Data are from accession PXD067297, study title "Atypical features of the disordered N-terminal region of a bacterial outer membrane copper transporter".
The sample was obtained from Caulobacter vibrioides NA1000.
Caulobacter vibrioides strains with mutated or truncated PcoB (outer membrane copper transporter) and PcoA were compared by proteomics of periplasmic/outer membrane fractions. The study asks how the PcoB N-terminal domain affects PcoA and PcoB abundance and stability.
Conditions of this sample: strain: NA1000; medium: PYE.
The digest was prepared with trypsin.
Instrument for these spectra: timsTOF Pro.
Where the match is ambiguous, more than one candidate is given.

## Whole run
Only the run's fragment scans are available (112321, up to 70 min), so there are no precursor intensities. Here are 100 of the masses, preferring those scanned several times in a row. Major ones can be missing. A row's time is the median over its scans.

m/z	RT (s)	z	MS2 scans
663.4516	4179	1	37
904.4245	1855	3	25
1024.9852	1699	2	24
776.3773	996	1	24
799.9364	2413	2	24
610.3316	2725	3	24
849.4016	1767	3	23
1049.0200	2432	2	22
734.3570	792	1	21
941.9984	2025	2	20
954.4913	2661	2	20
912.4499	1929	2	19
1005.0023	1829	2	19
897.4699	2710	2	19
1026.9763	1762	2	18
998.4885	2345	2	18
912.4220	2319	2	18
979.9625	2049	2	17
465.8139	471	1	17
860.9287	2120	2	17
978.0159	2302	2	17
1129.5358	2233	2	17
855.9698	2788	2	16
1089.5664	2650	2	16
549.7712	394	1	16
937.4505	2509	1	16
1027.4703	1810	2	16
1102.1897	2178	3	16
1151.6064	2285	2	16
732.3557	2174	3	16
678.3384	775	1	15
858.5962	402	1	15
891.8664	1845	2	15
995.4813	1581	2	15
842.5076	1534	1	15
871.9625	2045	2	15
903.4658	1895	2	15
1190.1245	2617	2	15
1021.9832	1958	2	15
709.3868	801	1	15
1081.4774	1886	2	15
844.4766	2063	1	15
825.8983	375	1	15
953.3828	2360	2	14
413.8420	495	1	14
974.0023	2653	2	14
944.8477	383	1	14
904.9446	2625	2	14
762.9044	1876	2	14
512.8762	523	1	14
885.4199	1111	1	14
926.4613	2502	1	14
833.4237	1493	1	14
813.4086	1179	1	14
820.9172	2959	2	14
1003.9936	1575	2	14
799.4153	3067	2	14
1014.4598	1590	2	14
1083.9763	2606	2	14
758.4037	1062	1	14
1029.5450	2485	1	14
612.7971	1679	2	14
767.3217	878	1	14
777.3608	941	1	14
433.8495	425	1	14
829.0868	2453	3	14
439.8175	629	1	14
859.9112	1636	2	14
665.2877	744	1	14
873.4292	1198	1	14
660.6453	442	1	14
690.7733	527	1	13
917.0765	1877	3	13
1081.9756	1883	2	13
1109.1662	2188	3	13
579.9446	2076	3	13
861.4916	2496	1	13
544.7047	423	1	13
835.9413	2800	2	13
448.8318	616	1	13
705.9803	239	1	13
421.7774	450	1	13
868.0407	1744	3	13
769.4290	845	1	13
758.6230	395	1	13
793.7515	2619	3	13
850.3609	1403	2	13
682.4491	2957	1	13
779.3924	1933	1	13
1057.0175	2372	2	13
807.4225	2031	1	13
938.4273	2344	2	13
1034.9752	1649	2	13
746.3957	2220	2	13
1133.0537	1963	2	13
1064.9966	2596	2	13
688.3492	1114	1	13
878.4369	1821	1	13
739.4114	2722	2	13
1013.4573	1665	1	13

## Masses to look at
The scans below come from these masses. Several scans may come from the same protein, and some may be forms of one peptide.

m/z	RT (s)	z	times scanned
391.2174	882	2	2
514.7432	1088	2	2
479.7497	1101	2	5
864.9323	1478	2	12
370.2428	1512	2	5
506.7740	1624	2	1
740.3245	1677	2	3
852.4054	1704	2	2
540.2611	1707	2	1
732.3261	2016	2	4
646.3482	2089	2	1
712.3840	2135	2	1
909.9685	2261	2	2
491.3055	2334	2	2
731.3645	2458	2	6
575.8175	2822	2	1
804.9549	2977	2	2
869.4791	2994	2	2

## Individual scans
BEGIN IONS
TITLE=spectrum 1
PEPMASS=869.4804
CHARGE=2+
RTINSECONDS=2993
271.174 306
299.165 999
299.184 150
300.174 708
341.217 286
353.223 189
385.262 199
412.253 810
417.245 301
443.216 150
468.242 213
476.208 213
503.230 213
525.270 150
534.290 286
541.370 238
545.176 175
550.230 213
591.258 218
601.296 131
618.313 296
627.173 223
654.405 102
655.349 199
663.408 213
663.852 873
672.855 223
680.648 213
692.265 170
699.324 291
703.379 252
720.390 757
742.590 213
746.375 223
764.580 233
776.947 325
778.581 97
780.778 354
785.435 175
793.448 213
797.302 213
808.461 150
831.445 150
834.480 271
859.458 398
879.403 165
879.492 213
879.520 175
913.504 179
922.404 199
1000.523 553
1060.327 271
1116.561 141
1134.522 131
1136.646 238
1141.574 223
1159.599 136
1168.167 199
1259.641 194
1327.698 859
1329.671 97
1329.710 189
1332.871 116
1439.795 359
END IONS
Match: NAILPIDAAIQSNLRE (near certain)
Source protein: RNA polymerase sigma factor RpoD (rpoD, P52324)
Ions assigned: 271.174 (a(3)), 412.253 (b(4)), 417.245 (y(3)), 468.242 (internal-PIDAA), 601.296 (y(5)-NH3), 618.313 (y(5)), 655.349 (y(12)-NH3^2), 663.852 (y(12)^2), 720.390 (y(13)^2), 746.375 (y(6)), 776.947 (y(14)^2), 808.461 (b(8)), 859.458 (y(7)), 879.492 (b(9)), 1116.561 (y(10)), 1439.795 (y(13))

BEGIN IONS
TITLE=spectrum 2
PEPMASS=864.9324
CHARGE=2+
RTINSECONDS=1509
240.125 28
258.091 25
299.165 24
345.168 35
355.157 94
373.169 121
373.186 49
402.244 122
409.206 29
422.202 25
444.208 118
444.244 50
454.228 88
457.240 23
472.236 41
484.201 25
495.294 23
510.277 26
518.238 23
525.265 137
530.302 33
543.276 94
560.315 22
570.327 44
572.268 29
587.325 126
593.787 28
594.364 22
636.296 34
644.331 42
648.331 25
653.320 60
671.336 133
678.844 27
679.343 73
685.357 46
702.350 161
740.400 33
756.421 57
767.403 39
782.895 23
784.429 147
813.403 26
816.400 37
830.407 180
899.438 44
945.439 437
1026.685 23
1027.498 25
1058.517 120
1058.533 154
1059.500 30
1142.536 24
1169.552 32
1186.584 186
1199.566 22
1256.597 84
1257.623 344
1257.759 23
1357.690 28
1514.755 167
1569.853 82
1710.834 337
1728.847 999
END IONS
Match: DNQLSIIADGDNRQGL (long shot) or DNQLSIIDAGDNRQGL (long shot)
The order of two neighbouring residues is in doubt.
Source protein: a variant or close relative of Translocation and assembly module TamB C-terminal domain-containing protein (CCNA_01676, A0A0H3C8I6), if the peptide is right
Ions assigned (top candidate): 587.325 (y(5)), 653.320 (b(6)-H2O), 671.336 (b(6)), 702.350 (y(6)), 756.421 (a(7)), 767.403 (b(7)-NH3), 784.429 (b(7)), 945.439 (y(9)), 1027.498 (b(10)), 1058.517 (y(10)), 1142.536 (b(11)), 1256.597 (b(12)), 1728.847 (precursor)

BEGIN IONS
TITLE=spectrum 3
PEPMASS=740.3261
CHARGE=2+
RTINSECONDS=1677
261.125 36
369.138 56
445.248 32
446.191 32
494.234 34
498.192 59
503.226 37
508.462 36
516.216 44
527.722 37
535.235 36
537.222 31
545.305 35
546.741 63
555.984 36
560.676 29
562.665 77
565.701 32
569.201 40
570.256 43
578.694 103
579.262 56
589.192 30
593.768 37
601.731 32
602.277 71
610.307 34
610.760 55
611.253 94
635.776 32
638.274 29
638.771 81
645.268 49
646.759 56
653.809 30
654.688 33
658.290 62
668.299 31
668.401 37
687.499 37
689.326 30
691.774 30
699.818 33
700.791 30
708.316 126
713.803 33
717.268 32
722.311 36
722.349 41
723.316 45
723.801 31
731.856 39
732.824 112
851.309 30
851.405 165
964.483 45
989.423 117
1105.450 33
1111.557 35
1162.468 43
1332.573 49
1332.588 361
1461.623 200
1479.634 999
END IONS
Match: FGIGM(+15.99)NTDHTLEE (near certain)
Source protein: RNA polymerase sigma factor RpoD (rpoD, P52324)
Ions assigned: 537.222 (b(10)-NH3^2), 593.768 (b(11)-NH3^2), 602.277 (b(11)^2), 638.274 (y(11)^2), 658.290 (b(12)-NH3^2), 989.423 (b(9)), 1105.450 (y(9)), 1162.468 (y(10)), 1332.573 (y(12)), 1332.588 (b(12)), 1479.634 (precursor)

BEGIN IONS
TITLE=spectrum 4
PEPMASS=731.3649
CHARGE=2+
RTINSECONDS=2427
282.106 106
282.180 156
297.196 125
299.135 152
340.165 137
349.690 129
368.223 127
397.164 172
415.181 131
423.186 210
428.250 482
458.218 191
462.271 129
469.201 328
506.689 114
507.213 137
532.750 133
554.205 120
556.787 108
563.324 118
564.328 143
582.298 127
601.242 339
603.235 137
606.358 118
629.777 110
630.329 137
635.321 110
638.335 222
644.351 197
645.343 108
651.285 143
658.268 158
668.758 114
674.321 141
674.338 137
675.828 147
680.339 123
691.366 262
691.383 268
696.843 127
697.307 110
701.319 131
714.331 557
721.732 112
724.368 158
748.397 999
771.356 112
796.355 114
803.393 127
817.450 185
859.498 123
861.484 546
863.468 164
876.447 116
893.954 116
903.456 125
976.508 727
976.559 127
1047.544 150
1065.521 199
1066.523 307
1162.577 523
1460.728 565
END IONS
Match: ADIDADLGGATAMLK (near certain)
Source protein: Translocation and assembly module TamB C-terminal domain-containing protein (CCNA_01676, A0A0H3C8I6)
Ions assigned: 415.181 (b(4)), 462.271 (y(4)), 563.324 (y(5)), 601.242 (b(6)), 638.335 (y(13)^2), 691.383 (y(7)), 714.331 (b(7)), 748.397 (y(8)), 771.356 (b(8)), 861.484 (y(9)), 976.508 (y(10)), 1047.544 (y(11)), 1162.577 (y(12))

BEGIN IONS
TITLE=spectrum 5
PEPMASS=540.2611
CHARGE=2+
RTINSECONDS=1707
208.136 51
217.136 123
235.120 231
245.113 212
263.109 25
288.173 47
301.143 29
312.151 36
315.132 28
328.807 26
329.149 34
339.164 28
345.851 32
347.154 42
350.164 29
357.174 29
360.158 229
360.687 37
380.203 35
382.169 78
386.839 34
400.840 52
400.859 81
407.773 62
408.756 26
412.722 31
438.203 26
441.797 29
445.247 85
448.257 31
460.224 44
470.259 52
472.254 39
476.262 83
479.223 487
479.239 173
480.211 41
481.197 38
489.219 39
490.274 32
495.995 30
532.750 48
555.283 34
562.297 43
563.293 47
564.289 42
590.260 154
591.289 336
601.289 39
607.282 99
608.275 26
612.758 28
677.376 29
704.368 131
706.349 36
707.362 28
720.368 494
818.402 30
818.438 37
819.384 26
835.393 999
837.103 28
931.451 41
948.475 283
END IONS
Match: MLDLQPHPE (near certain)
Source protein: Cupin superfamily protein (CCNA_00552, A0A0H3C403)
Ions assigned: 217.136 (a(2)), 235.120 (internal-PH), 245.113 (y(2)), 357.174 (internal-DLQ), 360.158 (b(3)), 360.687 (y(6)^2), 382.169 (y(3)), 470.259 (internal-LDLQ), 476.262 (internal-LQPH), 479.223 (y(4)), 590.260 (y(5)-NH3), 607.282 (y(5)), 720.368 (y(6)), 835.393 (y(7)), 931.451 (y(8)-NH3), 948.475 (y(8))

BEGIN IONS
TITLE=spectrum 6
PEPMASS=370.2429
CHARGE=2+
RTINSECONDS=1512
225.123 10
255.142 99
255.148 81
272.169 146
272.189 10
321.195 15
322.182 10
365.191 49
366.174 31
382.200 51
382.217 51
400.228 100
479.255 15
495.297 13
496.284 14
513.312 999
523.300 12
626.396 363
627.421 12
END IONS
Match: LLGLAPR (very likely)
Source protein: a variant or close relative of Translocation and assembly module TamB C-terminal domain-containing protein (CCNA_01676, A0A0H3C8I6)
Ions assigned: 255.142 (y(2)-NH3), 272.169 (y(2)), 496.284 (y(5)-NH3), 513.312 (y(5)), 626.396 (y(6))

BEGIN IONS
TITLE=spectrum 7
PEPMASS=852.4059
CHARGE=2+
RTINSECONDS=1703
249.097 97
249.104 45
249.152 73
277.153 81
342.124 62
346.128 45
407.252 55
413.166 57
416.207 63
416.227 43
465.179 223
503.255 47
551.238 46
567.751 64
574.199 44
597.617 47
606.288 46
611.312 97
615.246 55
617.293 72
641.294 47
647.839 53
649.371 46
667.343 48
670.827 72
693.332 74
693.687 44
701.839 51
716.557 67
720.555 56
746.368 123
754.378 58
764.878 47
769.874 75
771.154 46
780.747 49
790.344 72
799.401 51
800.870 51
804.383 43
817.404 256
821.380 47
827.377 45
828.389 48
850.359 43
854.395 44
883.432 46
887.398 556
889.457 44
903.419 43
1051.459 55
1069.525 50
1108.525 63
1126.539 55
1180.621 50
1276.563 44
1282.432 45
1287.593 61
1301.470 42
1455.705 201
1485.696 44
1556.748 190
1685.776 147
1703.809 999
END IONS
Match: YLKPEDAPPDLTDTE (near certain)
Source protein: Conserved hypothetical cytosolic protein (CCNA_02249, A0A0H3C9C8)
Ions assigned: 249.104 (y(2)), 277.153 (b(2)), 346.128 (y(3)-H2O), 413.166 (internal-PEDA), 465.179 (y(4)), 611.312 (b(11)-H2O^2), 670.827 (b(12)^2), 746.368 (b(6)), 769.874 (b(14)-H2O^2), 790.344 (y(7)), 799.401 (b(7)-H2O), 817.404 (b(7)), 887.398 (y(8)), 1108.525 (b(10)-H2O), 1126.539 (b(10)), 1455.705 (b(13)), 1556.748 (b(14))

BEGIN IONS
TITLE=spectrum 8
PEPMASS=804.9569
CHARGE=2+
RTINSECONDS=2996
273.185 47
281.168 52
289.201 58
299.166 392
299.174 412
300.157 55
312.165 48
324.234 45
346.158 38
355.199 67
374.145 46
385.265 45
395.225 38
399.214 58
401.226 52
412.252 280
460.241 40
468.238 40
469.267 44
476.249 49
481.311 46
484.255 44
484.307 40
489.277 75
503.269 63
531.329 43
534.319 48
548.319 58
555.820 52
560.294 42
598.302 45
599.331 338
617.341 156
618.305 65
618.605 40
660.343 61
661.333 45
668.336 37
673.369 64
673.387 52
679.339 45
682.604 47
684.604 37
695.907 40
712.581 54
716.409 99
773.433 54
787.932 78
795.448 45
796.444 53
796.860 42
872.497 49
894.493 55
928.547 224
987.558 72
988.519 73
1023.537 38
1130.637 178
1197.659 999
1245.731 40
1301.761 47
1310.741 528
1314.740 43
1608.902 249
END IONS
Against scan 1, this peptide measures about 129.05 Da lighter. Recurring here: scan 1's b(4). Shifted by that mass, divided by the ion's charge: that scan's y(5) to 489.277 (y(4) here), y(6) to 617.341 (y(5) here), y(12)^2 to 599.331 (y(11)^2 here), y(13) to 1310.741 (y(12) here).
Match: NAILPIDAAIQSNLR (very likely)
Source protein: RNA polymerase sigma factor RpoD (rpoD, P52324)
Ions assigned: 299.174 (b(3)), 300.157 (internal-IDA), 395.225 (b(4)-NH3), 401.226 (y(7)^2), 412.252 (b(4)), 489.277 (y(4)), 599.331 (y(11)^2), 617.341 (y(5)), 796.444 (precursor-NH3^2), 872.497 (y(8)), 1197.659 (y(11)), 1310.741 (y(12)), 1608.902 (precursor)

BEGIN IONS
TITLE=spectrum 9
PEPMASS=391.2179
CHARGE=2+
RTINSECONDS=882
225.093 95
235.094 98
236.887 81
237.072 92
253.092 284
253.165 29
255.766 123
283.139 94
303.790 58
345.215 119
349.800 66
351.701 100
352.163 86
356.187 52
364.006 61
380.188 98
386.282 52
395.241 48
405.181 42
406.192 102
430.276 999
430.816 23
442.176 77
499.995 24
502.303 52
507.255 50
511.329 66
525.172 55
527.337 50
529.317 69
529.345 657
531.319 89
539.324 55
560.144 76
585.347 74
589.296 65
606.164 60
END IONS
Match: not identified

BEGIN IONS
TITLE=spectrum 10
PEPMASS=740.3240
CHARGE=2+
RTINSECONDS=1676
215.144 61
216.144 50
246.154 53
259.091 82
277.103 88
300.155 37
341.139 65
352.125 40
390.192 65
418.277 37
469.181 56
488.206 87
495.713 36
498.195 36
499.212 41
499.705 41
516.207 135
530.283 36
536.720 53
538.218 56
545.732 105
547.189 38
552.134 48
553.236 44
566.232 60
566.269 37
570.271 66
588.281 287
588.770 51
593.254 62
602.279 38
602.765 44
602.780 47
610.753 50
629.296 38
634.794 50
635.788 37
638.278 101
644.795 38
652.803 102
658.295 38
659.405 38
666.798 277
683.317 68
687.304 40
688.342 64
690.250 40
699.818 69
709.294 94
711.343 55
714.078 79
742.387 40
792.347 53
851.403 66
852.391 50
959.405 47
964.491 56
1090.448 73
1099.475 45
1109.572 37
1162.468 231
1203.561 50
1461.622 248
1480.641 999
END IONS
The same precursor as scan 3 and at about the same time. The peaks in common include that scan's b(11)^2, y(10) and y(11)^2.
Match: FGIGM(+15.99)NTDHTLEE (near certain)
Source protein: RNA polymerase sigma factor RpoD (rpoD, P52324)
Ions assigned: 259.091 (y(2)-H2O), 277.103 (y(2)), 390.192 (y(3)), 536.720 (b(10)-H2O^2), 545.732 (b(10)^2), 553.236 (y(9)^2), 602.279 (b(11)^2), 602.780 (b(11)^2 13C), 638.278 (y(11)^2), 658.295 (b(12)-NH3^2), 666.798 (b(12)^2), 1090.448 (b(10)), 1162.468 (y(10)), 1203.561 (b(11))

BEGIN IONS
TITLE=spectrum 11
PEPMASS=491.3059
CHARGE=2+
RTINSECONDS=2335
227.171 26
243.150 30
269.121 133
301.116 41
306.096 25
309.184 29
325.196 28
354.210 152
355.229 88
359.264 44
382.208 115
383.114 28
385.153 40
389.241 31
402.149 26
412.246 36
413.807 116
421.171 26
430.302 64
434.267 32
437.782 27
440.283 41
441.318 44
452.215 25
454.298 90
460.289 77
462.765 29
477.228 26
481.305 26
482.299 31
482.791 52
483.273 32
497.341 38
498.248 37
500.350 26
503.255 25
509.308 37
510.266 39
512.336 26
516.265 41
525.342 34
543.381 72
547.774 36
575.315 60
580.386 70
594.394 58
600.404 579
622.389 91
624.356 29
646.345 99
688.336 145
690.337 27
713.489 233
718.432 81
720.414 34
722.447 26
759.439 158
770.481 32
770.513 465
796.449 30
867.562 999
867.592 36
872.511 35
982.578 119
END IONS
Match: GGPGLGLALVK (near certain)
Source protein: Sensor protein DivL (divL, Q9RQQ9)
Ions assigned: 269.121 (b(4)), 354.210 (a(5)), 359.264 (y(3)), 382.208 (b(5)), 430.302 (y(4)), 482.299 (precursor-H2O^2), 482.791 (precursor-NH3^2), 509.308 (internal-PGLGLA), 543.381 (y(5)), 600.404 (y(6)), 713.489 (y(7)), 718.432 (b(9)-H2O), 770.513 (y(8)), 867.562 (y(9))

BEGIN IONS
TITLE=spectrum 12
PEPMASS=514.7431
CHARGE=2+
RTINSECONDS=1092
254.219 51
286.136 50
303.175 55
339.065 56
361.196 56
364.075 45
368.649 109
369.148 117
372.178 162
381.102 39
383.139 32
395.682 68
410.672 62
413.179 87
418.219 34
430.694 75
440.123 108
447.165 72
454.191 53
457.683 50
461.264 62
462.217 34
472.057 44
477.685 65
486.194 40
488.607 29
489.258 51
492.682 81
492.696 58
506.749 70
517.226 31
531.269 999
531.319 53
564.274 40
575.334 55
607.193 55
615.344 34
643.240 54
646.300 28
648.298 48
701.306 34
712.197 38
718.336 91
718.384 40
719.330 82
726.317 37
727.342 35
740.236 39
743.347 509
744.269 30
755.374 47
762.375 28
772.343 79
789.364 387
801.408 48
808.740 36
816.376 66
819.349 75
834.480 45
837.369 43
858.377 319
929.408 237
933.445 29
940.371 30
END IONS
Match: VADPDPQMR (near certain)
Source protein: Sensor protein DivL (divL, Q9RQQ9)
Ions assigned: 286.136 (b(3)), 372.178 (y(6)^2), 531.269 (y(4)), 646.300 (y(5)), 726.317 (y(6)-NH3), 743.347 (y(6)), 858.377 (y(7)), 929.408 (y(8))

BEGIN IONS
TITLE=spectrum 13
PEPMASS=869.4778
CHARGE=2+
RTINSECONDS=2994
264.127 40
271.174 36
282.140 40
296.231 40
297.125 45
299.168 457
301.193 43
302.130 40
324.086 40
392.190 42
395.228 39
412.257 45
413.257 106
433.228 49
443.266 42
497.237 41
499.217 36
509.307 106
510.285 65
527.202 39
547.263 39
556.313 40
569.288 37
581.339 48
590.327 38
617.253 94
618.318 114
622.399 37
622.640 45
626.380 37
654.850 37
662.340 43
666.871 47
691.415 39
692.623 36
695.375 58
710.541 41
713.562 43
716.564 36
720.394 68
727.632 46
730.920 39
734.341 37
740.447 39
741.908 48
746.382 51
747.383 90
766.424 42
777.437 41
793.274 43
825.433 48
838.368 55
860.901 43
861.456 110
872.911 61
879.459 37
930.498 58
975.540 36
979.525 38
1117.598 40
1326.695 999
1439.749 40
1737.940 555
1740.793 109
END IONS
The same precursor as scan 1 and at about the same time. Shared peaks include that scan's b(4), y(5), y(6) and y(13)^2.
Match: NAILPIDAAIQSNLRE (very likely)
Source protein: RNA polymerase sigma factor RpoD (rpoD, P52324)
Ions assigned: 271.174 (a(3)), 282.140 (b(3)-NH3), 299.168 (b(3)), 395.228 (b(4)-NH3), 412.257 (b(4)), 509.307 (b(5)), 618.318 (y(5)), 622.399 (b(6)), 654.850 (y(12)-H2O^2), 720.394 (y(13)^2), 746.382 (y(6)), 930.498 (y(8)), 975.540 (b(10)-NH3), 1326.695 (y(12)), 1737.940 (precursor)

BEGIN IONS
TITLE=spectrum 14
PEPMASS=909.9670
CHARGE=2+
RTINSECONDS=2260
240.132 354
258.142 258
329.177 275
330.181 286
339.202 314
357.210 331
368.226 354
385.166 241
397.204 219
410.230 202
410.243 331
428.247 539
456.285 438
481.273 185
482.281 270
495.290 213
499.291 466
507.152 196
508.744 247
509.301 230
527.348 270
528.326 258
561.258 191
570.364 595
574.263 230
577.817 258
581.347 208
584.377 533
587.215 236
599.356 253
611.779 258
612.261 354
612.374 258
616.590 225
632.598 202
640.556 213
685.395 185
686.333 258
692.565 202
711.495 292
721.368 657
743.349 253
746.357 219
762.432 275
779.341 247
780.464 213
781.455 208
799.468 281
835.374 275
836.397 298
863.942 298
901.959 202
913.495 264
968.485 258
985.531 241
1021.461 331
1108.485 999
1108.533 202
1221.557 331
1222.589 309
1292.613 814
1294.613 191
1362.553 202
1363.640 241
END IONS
Match: VSAVVAALSDADPNYAQK (very likely)
Source protein: Sensor protein DivL (divL, Q9RQQ9)
Ions assigned: 240.132 (b(3)-H2O), 258.142 (b(3)), 329.177 (y(3)-NH3), 339.202 (b(4)-H2O), 357.210 (b(4)), 456.285 (b(5)), 509.301 (b(6)-H2O), 574.263 (internal-PNYAQ), 780.464 (b(9)-H2O), 913.495 (b(10)), 1021.461 (y(9)), 1108.485 (y(10)), 1221.557 (y(11)), 1292.613 (y(12)), 1363.640 (y(13))

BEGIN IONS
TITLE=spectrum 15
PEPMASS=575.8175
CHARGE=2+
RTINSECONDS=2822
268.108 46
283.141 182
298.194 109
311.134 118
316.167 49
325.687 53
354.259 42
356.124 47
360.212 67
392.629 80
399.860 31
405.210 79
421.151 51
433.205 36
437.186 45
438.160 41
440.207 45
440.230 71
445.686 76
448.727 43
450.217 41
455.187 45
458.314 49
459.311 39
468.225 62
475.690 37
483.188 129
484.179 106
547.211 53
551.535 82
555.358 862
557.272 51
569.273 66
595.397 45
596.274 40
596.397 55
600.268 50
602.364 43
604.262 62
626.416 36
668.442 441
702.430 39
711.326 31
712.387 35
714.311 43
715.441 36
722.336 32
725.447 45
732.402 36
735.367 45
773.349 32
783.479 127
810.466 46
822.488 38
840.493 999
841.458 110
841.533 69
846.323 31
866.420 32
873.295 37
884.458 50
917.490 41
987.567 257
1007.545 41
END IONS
Match: YFGDLPGLIR (near certain)
Source protein: TetR-family transcriptional regulator (CCNA_02745, A0A0H3CBC7)
Ions assigned: 283.141 (a(2)), 311.134 (b(2)), 458.314 (y(4)), 483.188 (b(4)), 555.358 (y(5)), 596.274 (b(5)), 668.442 (y(6)), 783.479 (y(7)), 822.488 (y(8)-H2O), 840.493 (y(8)), 987.567 (y(9))

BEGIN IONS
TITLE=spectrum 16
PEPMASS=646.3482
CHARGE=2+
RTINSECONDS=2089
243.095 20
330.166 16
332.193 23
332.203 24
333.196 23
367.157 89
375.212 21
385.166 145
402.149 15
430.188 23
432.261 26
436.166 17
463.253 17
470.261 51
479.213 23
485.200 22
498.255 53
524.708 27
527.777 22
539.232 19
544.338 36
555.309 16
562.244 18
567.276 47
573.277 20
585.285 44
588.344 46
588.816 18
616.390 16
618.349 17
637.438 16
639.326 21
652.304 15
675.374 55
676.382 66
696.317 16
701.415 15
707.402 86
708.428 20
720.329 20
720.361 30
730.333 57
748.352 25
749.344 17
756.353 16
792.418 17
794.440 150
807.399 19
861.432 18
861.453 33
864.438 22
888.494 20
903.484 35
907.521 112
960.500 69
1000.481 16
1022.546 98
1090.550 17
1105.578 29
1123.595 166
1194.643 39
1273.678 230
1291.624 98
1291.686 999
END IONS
Match: no reliable match

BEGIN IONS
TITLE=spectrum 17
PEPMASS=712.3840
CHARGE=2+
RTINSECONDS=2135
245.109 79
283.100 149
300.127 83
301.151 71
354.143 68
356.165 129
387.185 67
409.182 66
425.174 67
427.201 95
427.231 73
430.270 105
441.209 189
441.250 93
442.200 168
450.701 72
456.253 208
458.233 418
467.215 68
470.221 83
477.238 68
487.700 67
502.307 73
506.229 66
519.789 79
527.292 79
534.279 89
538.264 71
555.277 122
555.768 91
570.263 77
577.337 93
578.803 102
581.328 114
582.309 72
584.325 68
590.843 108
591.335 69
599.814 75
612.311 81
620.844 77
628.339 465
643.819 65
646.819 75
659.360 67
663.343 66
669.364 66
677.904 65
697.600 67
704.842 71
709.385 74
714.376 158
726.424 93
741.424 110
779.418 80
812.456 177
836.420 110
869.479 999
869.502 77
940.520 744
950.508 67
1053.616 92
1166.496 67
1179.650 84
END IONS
Match: ANGGAIAGALGLPADR (near certain)
Source protein: Translocation and assembly module TamB C-terminal domain-containing protein (CCNA_01676, A0A0H3C8I6)
Ions assigned: 283.100 (b(4)-NH3), 300.127 (b(4)), 354.143 (b(5)-NH3), 441.209 (y(4)-NH3), 458.233 (y(4)), 538.264 (b(7)-NH3), 591.335 (y(13)^2), 612.311 (b(8)), 628.339 (y(6)), 741.424 (y(7)), 779.418 (b(10)-NH3), 812.456 (y(8)), 836.420 (b(11)-NH3), 869.479 (y(9)), 940.520 (y(10)), 1053.616 (y(11))

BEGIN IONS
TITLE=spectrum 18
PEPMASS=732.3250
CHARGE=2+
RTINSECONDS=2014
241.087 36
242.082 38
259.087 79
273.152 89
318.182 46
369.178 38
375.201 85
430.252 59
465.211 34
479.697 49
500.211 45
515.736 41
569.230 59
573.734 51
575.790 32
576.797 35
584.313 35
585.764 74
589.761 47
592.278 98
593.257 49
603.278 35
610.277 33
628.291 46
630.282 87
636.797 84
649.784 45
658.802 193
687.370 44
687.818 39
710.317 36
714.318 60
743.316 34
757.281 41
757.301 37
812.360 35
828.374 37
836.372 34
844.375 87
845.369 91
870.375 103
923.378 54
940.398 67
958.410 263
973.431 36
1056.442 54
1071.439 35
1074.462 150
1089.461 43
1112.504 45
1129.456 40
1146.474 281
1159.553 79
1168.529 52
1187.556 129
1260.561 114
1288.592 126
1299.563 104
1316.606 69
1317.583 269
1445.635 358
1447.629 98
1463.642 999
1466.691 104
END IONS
Relative to scan 10, the neutral mass is about 16.00 Da lighter. Shifted by that mass, divided by the ion's charge: scan 10's b(10) to 1074.462, b(11) to 1187.556, b(12)^2 to 658.802, y(10) to 1146.474, y(11)^2 to 630.282.
Match: FGIGMNTDHTLEE (near certain)
Source protein: RNA polymerase sigma factor RpoD (rpoD, P52324)
Ions assigned: 259.087 (y(2)-H2O), 318.182 (b(3)), 375.201 (b(4)), 573.734 (y(10)^2), 585.764 (b(11)-NH3^2), 610.277 (y(5)-H2O), 628.291 (y(5)), 630.282 (y(11)^2), 649.784 (b(12)-H2O^2), 658.802 (b(12)^2), 743.316 (y(6)), 836.372 (b(8)), 844.375 (y(7)), 940.398 (y(8)-H2O), 958.410 (y(8)), 973.431 (b(9)), 1056.442 (b(10)-H2O), 1071.439 (y(9)-H2O), 1074.462 (b(10)), 1089.461 (y(9)), 1129.456 (y(10)-NH3), 1146.474 (y(10)), 1159.553 (a(11)), 1187.556 (b(11)), 1288.592 (a(12)), 1299.563 (b(12)-NH3), 1316.606 (b(12)), 1463.642 (precursor)

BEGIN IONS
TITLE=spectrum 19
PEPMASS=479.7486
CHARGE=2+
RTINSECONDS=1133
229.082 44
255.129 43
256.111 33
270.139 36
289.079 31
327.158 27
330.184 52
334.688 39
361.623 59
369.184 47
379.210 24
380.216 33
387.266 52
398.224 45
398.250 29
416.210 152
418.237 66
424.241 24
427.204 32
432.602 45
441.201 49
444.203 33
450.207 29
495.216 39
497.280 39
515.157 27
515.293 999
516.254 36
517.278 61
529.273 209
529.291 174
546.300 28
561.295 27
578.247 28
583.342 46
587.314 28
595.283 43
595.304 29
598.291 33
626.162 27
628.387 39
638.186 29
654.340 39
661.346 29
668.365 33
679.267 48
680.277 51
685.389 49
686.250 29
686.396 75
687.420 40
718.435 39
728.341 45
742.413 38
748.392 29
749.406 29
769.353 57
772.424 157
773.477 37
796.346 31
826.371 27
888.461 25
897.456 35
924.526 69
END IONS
Match: ADSGLPTAAR (near certain)
Source protein: Sensor protein DivL (divL, Q9RQQ9)
Ions assigned: 334.688 (y(7)-NH3^2), 416.210 (a(5)), 418.237 (y(4)), 444.203 (b(5)), 497.280 (y(5)-H2O), 515.293 (y(5)), 628.387 (y(6)), 668.365 (y(7)-NH3), 685.389 (y(7)), 772.424 (y(8))

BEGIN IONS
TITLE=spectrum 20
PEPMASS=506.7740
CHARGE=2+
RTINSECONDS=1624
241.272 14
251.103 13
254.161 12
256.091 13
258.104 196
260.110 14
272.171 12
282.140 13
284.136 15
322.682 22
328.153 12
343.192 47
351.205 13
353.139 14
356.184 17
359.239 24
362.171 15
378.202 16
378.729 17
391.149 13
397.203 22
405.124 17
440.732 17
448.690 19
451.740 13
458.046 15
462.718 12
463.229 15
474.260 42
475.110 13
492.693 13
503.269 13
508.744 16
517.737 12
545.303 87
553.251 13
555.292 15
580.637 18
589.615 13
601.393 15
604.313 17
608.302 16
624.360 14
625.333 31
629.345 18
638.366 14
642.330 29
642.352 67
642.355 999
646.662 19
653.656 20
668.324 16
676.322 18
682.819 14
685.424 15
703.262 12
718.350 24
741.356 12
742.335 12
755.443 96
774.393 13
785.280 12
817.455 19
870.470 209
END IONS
Match: AADLPADLAR (near certain)
Source protein: Conserved hypothetical cytosolic protein (CCNA_02249, A0A0H3C9C8)
Ions assigned: 258.104 (b(3)), 359.239 (y(3)), 474.260 (y(4)), 545.303 (y(5)), 625.333 (y(6)-NH3), 642.355 (y(6)), 755.443 (y(7)), 870.470 (y(8))

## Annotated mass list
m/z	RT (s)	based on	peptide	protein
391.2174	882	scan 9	unknown	-
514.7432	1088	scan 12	VADPDPQMR	divL
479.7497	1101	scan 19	ADSGLPTAAR	divL
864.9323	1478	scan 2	DNQLSIIADGDNRQGL (only a guess)	a variant or close relative of Translocation and assembly module TamB C-terminal domain-containing protein (A0A0H3C8I6), if the peptide is right
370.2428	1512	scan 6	LLGLAPR	a variant or close relative of Translocation and assembly module TamB C-terminal domain-containing protein (A0A0H3C8I6)
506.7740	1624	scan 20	AADLPADLAR	Conserved hypothetical cytosolic protein (A0A0H3C9C8)
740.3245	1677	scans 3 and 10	FGIGM(+15.99)NTDHTLEE	rpoD
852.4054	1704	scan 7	YLKPEDAPPDLTDTE	Conserved hypothetical cytosolic protein (A0A0H3C9C8)
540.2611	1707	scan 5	MLDLQPHPE	Cupin superfamily protein (A0A0H3C403)
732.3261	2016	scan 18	FGIGMNTDHTLEE	rpoD
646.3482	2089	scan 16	unknown	-
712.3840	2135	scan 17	ANGGAIAGALGLPADR	Translocation and assembly module TamB C-terminal domain-containing protein (A0A0H3C8I6)
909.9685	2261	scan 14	VSAVVAALSDADPNYAQK	divL
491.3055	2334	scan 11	GGPGLGLALVK	divL
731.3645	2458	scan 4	ADIDADLGGATAMLK	Translocation and assembly module TamB C-terminal domain-containing protein (A0A0H3C8I6)
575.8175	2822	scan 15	YFGDLPGLIR	TetR-family transcriptional regulator (A0A0H3CBC7)
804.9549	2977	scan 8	NAILPIDAAIQSNLR	rpoD
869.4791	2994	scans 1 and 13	NAILPIDAAIQSNLRE	rpoD

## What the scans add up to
- Scans 1, 3, 8, 10, 13 and 18: 3 peptides of RNA polymerase sigma factor RpoD (rpoD, P52324). These scans cover residues 566-581 and 602-614 of its 652 residues.
- Scans 4, 6 and 17: 3 peptides of Translocation and assembly module TamB C-terminal domain-containing protein (CCNA_01676, A0A0H3C8I6) or of its close relatives. Scan 2 may belong here too.
- Scans 7 and 20: 2 peptides of Conserved hypothetical cytosolic protein (CCNA_02249, A0A0H3C9C8). These scans cover residues 100-124 of its 132 residues.
- Scans 11, 12, 14 and 19: 4 peptides of Sensor protein DivL (divL, Q9RQQ9). These scans cover residues 93-110, 153-162, 475-483 and 718-728 of its 769 residues.